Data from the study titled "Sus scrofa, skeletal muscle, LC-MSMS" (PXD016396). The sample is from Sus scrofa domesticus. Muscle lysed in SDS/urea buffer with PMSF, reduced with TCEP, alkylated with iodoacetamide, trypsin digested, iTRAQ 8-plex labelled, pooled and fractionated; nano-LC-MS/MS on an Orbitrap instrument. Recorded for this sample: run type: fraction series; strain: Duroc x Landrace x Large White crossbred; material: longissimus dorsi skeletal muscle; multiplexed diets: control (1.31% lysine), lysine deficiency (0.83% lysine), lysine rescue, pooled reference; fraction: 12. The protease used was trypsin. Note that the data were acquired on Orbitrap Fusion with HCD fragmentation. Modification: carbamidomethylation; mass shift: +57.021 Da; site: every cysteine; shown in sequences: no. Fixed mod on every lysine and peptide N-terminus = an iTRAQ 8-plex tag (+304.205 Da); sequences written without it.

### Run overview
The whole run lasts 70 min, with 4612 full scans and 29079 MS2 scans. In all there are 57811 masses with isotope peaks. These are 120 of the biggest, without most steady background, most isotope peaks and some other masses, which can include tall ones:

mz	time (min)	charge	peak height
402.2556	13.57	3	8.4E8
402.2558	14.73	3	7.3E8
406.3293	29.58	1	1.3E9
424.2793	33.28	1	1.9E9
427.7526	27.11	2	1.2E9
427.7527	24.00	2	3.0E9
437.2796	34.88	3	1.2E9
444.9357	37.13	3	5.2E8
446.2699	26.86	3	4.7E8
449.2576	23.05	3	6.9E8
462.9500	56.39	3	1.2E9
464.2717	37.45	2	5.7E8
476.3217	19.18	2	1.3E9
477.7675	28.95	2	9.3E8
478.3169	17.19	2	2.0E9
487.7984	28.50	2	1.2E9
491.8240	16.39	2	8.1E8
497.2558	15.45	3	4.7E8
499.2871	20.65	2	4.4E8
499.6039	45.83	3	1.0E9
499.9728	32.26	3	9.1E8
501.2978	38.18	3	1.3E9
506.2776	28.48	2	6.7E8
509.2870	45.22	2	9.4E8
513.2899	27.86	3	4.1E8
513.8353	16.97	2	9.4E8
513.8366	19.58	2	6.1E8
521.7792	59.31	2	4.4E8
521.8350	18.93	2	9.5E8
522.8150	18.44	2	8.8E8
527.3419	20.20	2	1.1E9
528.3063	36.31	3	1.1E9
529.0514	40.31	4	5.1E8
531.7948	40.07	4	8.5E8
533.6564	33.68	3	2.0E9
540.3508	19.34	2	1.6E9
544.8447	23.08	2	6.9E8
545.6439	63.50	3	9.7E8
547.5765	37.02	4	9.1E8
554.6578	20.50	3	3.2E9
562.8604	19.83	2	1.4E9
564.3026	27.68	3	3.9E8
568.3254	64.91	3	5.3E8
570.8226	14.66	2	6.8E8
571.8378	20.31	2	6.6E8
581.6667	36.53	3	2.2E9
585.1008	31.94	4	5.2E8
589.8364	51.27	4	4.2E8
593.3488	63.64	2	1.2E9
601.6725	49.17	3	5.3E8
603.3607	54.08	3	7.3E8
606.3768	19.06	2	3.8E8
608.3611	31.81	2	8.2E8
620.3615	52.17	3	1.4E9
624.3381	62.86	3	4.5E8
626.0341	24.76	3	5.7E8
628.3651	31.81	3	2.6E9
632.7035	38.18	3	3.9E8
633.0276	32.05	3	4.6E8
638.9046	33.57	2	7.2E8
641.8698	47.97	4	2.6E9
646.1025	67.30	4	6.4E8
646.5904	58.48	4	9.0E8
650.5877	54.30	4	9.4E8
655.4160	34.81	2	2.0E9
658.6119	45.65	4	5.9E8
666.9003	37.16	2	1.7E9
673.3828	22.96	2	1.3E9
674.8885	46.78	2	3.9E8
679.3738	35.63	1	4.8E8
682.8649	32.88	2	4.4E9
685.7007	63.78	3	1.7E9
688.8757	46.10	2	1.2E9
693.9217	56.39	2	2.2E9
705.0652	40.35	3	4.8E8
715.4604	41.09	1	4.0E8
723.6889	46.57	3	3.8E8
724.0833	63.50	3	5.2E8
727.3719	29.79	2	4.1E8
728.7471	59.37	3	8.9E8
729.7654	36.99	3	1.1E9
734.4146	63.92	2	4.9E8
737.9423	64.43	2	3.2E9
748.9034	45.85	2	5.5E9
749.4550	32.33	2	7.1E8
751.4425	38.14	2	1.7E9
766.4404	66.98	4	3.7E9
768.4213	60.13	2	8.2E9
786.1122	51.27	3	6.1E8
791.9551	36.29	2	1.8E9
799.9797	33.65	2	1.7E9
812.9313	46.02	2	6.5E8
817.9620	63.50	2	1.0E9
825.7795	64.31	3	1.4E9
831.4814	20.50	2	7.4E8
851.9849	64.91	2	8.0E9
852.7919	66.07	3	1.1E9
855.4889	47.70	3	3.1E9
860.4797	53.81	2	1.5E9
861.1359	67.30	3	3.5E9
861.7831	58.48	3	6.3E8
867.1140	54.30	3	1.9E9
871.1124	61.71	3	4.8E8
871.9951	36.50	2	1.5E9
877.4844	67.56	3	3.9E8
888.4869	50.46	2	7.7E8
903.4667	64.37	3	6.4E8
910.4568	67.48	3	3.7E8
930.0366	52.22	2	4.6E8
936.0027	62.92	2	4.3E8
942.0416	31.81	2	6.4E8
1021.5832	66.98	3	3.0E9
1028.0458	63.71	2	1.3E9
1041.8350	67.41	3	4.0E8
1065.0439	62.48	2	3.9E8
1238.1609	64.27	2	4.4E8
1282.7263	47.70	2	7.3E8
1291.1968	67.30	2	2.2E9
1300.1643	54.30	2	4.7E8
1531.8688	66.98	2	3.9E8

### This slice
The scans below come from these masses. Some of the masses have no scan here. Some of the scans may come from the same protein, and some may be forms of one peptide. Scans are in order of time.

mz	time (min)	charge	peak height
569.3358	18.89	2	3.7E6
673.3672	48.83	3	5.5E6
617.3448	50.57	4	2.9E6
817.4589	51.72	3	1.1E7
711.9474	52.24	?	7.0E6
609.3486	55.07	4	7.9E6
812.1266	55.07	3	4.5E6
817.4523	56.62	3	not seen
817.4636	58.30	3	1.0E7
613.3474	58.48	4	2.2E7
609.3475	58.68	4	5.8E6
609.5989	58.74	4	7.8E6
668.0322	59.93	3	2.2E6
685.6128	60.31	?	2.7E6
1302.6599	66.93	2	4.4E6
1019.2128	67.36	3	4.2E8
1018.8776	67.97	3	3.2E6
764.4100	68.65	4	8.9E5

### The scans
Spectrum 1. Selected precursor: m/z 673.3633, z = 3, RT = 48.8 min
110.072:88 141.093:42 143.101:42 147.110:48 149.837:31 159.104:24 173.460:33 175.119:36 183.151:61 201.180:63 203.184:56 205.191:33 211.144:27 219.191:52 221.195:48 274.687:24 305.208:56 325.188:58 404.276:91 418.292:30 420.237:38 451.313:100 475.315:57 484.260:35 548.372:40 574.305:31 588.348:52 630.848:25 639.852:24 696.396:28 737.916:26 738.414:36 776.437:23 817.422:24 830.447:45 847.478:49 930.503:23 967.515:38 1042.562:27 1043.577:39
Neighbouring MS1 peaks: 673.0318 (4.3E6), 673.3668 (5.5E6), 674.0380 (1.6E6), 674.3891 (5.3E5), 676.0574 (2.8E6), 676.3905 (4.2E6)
Peptide: AITDAAMM[Oxidation]AEELK (prob. 35%); AITDAAM[Oxidation]MAEELK (prob. 25%)
Ion assignments under the best match: 451.313 (y1), 776.437 (b5), 847.478 (b6)

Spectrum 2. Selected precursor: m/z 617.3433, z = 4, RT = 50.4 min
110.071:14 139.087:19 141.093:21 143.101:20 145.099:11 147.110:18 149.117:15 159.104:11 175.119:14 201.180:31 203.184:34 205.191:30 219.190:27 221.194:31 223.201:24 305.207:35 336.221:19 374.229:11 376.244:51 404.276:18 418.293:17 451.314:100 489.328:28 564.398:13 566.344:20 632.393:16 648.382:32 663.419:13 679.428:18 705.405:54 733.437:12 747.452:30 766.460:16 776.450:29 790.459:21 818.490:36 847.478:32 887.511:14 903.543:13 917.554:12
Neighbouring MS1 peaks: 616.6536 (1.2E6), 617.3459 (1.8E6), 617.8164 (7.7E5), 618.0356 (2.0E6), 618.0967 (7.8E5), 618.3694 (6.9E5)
Peptide: AITDAAM[Oxidation]M[Oxidation]AEELKK (prob. 98%)
Ion assignments: 376.244 (b1), 451.314 (y1), 489.328 (b2), 663.419 (y6++), 705.405 (b4), 776.450 (b5), 847.478 (b6)

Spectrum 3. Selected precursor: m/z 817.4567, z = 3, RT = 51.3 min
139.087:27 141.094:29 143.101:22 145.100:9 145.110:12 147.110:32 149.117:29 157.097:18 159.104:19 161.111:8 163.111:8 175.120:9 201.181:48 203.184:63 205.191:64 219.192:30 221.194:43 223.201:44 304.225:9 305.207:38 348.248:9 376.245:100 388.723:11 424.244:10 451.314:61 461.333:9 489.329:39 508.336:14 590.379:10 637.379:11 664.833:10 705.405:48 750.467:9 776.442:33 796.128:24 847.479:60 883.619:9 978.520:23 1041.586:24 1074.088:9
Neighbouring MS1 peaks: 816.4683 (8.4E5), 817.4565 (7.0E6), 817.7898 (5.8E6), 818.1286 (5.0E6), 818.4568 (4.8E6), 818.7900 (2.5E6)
Relative to scan 2, the neutral mass is about 16.00 Da lighter. Recurring here: scan 2's b1, b2, b4, b5, b6 and y1.
Peptide: AITDAAMM[Oxidation]AEELKK (prob. 95%)
Ion assignments: 376.245 (b1), 451.314 (y1), 461.333 (a2), 489.329 (b2), 590.379 (b3), 705.405 (b4), 776.442 (b5), 796.128 (prec-CH4SO+++), 847.479 (b6), 883.619 (y2), 978.520 (b7)

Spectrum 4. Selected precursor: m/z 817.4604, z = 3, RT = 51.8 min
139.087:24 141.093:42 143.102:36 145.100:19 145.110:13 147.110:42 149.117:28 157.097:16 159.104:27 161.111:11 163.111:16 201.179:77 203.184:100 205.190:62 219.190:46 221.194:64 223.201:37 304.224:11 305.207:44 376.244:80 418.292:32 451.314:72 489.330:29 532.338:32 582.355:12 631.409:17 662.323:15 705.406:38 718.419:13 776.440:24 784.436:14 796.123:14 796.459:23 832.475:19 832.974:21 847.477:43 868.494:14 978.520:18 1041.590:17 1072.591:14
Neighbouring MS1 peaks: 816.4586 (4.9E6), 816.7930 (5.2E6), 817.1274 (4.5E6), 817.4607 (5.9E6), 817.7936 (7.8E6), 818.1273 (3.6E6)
The same precursor as scan 3 and at about the same time. The peaks in common include that scan's b1, b2, b4, b5, b6, b7 and y1.
Peptide: AITDAAMM[Oxidation]AEELKK (prob. 95%)
Ion assignments: 376.244 (b1), 451.314 (y1), 489.330 (b2), 705.406 (b4), 776.440 (b5), 796.123 (prec-CH4SO+++), 796.459 (prec-CH4SO+++ iso1), 847.477 (b6), 978.520 (b7)

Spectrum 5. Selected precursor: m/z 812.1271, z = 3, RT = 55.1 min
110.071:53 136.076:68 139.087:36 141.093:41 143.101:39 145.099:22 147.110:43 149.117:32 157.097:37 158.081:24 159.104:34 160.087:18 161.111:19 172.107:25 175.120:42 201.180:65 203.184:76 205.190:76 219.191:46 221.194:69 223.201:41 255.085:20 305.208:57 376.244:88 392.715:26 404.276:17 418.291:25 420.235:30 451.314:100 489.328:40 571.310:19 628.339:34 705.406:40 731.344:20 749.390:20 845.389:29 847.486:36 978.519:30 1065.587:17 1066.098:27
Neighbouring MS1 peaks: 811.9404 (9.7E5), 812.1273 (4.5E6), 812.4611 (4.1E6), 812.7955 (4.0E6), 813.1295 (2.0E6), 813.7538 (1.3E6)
Compared with scan 3, this peptide measures about 15.99 Da lighter. Shared peaks include scan 3's b1, b2, b4, b6, b7 and y1.
Peptide: AITDAAMMAEELKK (prob. 90%)
Ion assignments: 376.244 (b1), 451.314 (y1), 489.328 (b2), 705.406 (b4), 847.486 (b6), 978.519 (b7)

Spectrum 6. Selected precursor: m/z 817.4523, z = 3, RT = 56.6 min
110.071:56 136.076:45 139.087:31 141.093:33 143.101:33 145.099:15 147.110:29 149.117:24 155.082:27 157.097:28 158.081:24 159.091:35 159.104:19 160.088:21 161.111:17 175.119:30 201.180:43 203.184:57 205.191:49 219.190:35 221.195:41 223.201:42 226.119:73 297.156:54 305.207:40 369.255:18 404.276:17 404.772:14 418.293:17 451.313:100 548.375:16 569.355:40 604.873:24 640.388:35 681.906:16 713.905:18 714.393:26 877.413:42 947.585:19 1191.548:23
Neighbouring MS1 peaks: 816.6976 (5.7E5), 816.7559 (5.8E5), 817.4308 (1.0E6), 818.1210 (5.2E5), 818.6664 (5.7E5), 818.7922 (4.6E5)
Peptide: KAITDAAM[Oxidation]MAEELK (prob. 85%)
Ion assignments: 305.207 (cleaved tag), 369.255 (b1++), 404.772 (b2++), 451.313 (y1), 569.355 (b5++), 604.873 (b6++), 640.388 (b7++), 713.905 (b8++)

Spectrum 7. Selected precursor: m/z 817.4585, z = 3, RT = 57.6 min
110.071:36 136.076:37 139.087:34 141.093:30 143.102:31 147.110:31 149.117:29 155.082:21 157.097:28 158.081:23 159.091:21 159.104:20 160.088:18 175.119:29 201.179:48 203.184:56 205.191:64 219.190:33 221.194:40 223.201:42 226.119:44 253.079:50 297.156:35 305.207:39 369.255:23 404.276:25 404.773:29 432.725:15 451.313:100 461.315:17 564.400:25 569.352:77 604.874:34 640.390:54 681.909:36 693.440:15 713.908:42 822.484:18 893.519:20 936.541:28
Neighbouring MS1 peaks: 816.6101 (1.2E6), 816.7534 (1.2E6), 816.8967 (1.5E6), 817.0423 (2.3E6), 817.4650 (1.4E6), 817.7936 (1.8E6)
Same precursor as scan 6. Recurring here: scan 6's b1++, b2++, b5++, b6++, b7++, b8++ and y1.
Peptide: KAITDAAM[Oxidation]MAEELK (prob. 95%)
Ion assignments: 369.255 (b1++), 404.773 (b2++), 451.313 (y1), 461.315 (b3++), 564.400 (y2), 569.352 (b5++), 604.874 (b6++), 640.390 (b7++), 693.440 (y3), 713.908 (b8++), 822.484 (y4), 893.519 (y5)

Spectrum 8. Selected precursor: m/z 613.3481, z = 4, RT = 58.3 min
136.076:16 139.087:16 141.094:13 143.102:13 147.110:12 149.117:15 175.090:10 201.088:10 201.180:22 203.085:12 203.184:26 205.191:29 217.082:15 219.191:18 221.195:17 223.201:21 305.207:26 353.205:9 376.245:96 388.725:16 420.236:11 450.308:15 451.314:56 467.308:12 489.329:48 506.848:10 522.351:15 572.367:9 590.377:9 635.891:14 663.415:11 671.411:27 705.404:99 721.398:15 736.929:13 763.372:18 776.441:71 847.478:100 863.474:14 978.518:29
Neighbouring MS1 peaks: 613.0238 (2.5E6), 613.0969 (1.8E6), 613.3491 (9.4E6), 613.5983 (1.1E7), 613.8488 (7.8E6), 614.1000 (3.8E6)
Same neutral mass as scan 4, in a different charge state, but 7 min later. Shared peaks include scan 4's b1, b2, b4, b5, b6, b7 and y1.
Peptide: AITDAAMM[Oxidation]AEELKK (prob. 98%)
Ion assignments: 175.090 (internal-AM-CO), 201.088 (internal-AE), 203.085 (internal-AM), 217.082 (internal-TD), 376.245 (b1), 451.314 (y1), 489.329 (b2), 572.367 (b3-H2O), 590.377 (b3), 663.415 (y6++), 705.404 (b4), 736.929 (y7++), 776.441 (b5), 847.478 (b6), 978.518 (b7)

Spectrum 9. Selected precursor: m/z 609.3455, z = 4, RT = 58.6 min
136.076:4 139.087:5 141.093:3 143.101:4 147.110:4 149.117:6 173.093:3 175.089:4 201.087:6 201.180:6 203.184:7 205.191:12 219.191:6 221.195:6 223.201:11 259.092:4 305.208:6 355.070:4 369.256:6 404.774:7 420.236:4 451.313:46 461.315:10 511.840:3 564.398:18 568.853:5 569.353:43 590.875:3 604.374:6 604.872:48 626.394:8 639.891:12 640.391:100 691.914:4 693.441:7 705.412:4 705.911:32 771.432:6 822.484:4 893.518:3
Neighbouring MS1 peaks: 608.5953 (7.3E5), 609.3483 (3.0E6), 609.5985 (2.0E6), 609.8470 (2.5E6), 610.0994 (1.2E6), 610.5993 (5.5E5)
Against scan 6, this peptide measures about 15.98 Da lighter. Shared peaks include that scan's b1++, b2++, b5++, b6++, b7++ and y1. Shifted by that mass, divided by the ion's charge: scan 6's b8++ to 705.911.
Peptide: KAITDAAMMAEELK (prob. 99%)
Ion assignments: 173.093 (internal-AE-CO), 201.087 (internal-AE), 259.092 (internal-EE), 305.208 (cleaved tag), 369.256 (b1++), 404.774 (b2++), 451.313 (y1), 461.315 (b3++), 511.840 (b4++), 564.398 (y2), 569.353 (b5++), 604.872 (b6++), 640.391 (b7++), 693.441 (y3), 705.911 (b8++), 771.432 (b9++), 822.484 (y4), 893.518 (y5)

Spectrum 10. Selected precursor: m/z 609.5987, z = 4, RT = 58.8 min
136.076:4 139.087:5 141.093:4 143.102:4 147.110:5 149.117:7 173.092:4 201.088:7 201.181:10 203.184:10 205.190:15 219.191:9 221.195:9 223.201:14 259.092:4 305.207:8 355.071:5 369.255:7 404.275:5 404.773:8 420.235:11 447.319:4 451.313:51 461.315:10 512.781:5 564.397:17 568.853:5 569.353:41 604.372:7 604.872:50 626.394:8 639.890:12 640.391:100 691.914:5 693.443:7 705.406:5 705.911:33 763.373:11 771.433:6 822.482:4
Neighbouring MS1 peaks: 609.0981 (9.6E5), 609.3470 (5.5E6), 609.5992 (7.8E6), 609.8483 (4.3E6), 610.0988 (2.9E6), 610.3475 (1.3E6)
Peptide: KAITDAAMMAEELK isolated at M+1 (prob. 99%)
Ion assignments: 259.092 (internal-EE), 305.207 (cleaved tag), 369.255 (b1++), 404.773 (b2++), 451.313 (y1), 461.315 (b3++), 512.781 (y6++), 564.397 (y2), 569.353 (b5++), 604.872 (b6++), 640.391 (b7++), 693.443 (y3), 705.911 (b8++), 771.433 (b9++), 822.482 (y4)

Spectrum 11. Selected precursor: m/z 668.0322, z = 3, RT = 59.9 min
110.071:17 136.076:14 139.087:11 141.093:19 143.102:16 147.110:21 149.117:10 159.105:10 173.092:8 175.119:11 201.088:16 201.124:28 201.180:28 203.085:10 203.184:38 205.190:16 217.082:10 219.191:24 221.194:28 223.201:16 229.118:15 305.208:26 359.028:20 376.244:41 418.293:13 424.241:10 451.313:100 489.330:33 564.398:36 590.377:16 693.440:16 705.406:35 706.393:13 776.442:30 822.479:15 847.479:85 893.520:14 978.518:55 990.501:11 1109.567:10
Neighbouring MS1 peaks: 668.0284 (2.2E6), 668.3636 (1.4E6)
Relative to scan 9, the neutral mass is about 432.28 Da lighter. Recurring here: that scan's y1, y2, y3, y4 and y5.
Peptide: AITDAAMMAEELK (prob. 99%)
Ion assignments: 203.085 (internal-AM), 217.082 (internal-TD), 376.244 (b1), 451.313 (y1), 489.330 (b2), 564.398 (y2), 590.377 (b3), 693.440 (y3), 705.406 (b4), 776.442 (b5), 822.479 (y4), 847.479 (b6), 893.520 (y5), 978.518 (b7), 1109.567 (b8)

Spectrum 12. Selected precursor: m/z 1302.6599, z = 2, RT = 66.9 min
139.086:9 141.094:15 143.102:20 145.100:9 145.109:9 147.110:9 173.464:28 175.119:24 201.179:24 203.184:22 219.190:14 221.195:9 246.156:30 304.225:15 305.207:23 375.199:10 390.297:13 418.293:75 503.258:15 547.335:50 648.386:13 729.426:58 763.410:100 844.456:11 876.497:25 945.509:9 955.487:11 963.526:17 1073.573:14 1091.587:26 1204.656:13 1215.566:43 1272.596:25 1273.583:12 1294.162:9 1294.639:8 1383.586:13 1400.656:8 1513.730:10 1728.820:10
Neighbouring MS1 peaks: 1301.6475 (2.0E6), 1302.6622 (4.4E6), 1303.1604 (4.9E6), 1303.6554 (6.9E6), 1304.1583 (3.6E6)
Peptide: LETDISQIQGEME[Dehydrated]DIIQEAR (prob. 65%); LETDISQIQGE[Dehydrated]MEDIIQEAR (prob. 15%); LETDISQIQGEMED[Dehydrated]IIQEAR (prob. 5%)
Ion assignments under the best match: 175.119 (y1), 246.156 (y2), 375.199 (y3), 390.297 (a1), 418.293 (b1), 503.258 (y4), 547.335 (b2), 648.386 (b3), 729.426 (y6), 763.410 (b4), 844.456 (y7), 876.497 (b5), 945.509 (b6-H2O), 955.487 (y8), 963.526 (b6), 1073.573 (b7-H2O), 1091.587 (b7), 1204.656 (b8), 1215.566 (y10), 1272.596 (y11), 1294.162 (prec-NH3++), 1400.656 (y12), 1513.730 (y13), 1728.820 (y15)

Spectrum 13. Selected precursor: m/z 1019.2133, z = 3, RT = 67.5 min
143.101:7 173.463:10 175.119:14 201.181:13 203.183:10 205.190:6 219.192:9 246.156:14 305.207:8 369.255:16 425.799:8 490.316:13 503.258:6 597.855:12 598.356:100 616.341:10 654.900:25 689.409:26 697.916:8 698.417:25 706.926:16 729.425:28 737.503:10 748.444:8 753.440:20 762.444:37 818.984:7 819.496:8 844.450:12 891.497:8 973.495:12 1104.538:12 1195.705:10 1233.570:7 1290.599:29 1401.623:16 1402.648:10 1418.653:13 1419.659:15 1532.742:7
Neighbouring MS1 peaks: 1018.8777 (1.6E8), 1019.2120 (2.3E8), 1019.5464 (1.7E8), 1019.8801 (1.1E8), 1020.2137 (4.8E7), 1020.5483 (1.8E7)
Peptide: KLETDISQIQGEMEDIIQEAR isolated at M+1 (prob. 90%)
Ion assignments: 175.119 (y1), 246.156 (y2), 369.255 (b1++), 425.799 (b2++), 490.316 (b3++), 503.258 (y4), 598.356 (b5++), 616.341 (y5), 654.900 (b6++), 689.409 (b7-H2O++), 698.417 (b7++), 729.425 (y6), 737.503 (b1), 753.440 (b8-H2O++), 762.444 (b8++), 818.984 (b9++), 844.450 (y7), 973.495 (y8), 1104.538 (y9), 1195.705 (b5), 1233.570 (y10), 1290.599 (y11), 1401.623 (y12-NH3), 1418.653 (y12), 1419.659 (y12 iso1)

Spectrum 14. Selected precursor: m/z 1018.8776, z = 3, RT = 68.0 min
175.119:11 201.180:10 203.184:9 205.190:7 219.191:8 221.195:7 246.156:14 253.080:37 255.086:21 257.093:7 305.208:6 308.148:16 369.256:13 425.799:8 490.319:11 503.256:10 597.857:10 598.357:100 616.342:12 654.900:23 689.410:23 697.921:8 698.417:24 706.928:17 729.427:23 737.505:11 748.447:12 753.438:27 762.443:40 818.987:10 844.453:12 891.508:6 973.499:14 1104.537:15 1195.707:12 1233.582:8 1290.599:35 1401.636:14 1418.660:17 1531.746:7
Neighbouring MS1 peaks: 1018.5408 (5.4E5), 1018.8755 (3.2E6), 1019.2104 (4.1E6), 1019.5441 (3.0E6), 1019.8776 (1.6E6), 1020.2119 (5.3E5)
Peptide: KLETDISQIQGEMEDIIQEAR (prob. 99%)
Ion assignments: 175.119 (y1), 246.156 (y2), 369.256 (b1++), 425.799 (b2++), 490.319 (b3++), 503.256 (y4), 598.357 (b5++), 616.342 (y5), 654.900 (b6++), 689.410 (b7-H2O++), 698.417 (b7++), 729.427 (y6), 737.505 (b1), 753.438 (b8-H2O++), 762.443 (b8++), 818.987 (b9++), 844.453 (y7), 973.499 (y8), 1104.537 (y9), 1195.707 (b5), 1233.582 (y10), 1290.599 (y11), 1401.636 (y12-NH3), 1418.660 (y12), 1531.746 (y13)

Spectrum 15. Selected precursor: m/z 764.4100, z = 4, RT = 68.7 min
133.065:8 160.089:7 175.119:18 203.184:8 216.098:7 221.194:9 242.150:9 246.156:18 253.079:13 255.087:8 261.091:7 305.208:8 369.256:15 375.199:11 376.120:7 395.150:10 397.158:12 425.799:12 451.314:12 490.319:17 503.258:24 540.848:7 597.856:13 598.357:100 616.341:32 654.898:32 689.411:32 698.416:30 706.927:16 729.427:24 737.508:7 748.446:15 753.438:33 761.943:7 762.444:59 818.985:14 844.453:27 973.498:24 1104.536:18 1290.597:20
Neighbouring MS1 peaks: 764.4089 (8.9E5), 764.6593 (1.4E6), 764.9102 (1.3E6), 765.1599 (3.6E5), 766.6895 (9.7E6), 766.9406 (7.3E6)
Same neutral mass as scan 14, in a different charge state. Recurring here: scan 14's y2, y4, y5, y6, y7, y8, y9 and y11.
Peptide: KLETDISQIQGEMEDIIQEAR (prob. 99%)
Ion assignments: 175.119 (y1), 216.098 (internal-SQ), 242.150 (internal-QI), 246.156 (y2), 261.091 (internal-EM), 369.256 (b1++), 375.199 (y3), 376.120 (internal-MED), 425.799 (b2++), 490.319 (b3++), 503.258 (y4), 540.848 (b4++), 598.357 (b5++), 616.341 (y5), 654.898 (b6++), 689.411 (b7-H2O++), 698.416 (b7++), 729.427 (y6), 737.508 (b1), 753.438 (b8-H2O++), 762.444 (b8++), 818.985 (b9++), 844.453 (y7), 973.498 (y8), 1104.536 (y9), 1290.597 (y11)

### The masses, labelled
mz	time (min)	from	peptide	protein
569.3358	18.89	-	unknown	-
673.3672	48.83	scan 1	AITDAAMM[Oxidation]AEELK (only a guess)	MYH1 (or a close relative), if the peptide is right
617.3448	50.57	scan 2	AITDAAM[Oxidation]M[Oxidation]AEELKK	MYH1 (or a close relative)
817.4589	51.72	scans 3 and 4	AITDAAMM[Oxidation]AEELKK	MYH1 (or a close relative)
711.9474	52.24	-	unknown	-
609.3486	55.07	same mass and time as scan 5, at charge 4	AITDAAMMAEELKK	MYH1 (or a close relative)
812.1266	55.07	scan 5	AITDAAMMAEELKK	MYH1 (or a close relative)
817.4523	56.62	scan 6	KAITDAAM[Oxidation]MAEELK	MYH1 (or a close relative)
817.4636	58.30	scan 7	KAITDAAM[Oxidation]MAEELK	MYH1 (or a close relative)
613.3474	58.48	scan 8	AITDAAMM[Oxidation]AEELKK	MYH1 (or a close relative)
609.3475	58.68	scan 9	KAITDAAMMAEELK	MYH1 (or a close relative)
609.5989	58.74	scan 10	KAITDAAMMAEELK isolated at M+1	MYH1 (or a close relative)
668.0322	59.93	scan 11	AITDAAMMAEELK	MYH1 (or a close relative)
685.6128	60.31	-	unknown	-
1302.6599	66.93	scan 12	LETDISQIQGEME[Dehydrated]DIIQEAR (site uncertain)	MYH1
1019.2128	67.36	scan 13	KLETDISQIQGEMEDIIQEAR isolated at M+1	MYH1
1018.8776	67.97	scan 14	KLETDISQIQGEMEDIIQEAR	MYH1
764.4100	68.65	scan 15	KLETDISQIQGEMEDIIQEAR	MYH1

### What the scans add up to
- Scans 2, 3, 4, 5, 6, 7, 8, 9, 10, 11, 12, 13, 14 and 15: 5 peptides of Myosin-1 (MYH1, Q9TV61). These scans cover residues 1733-1753 and 1761-1775 of its 1939 residues. 3 of the peptides could also come from a close relative. Scan 1 may belong here too.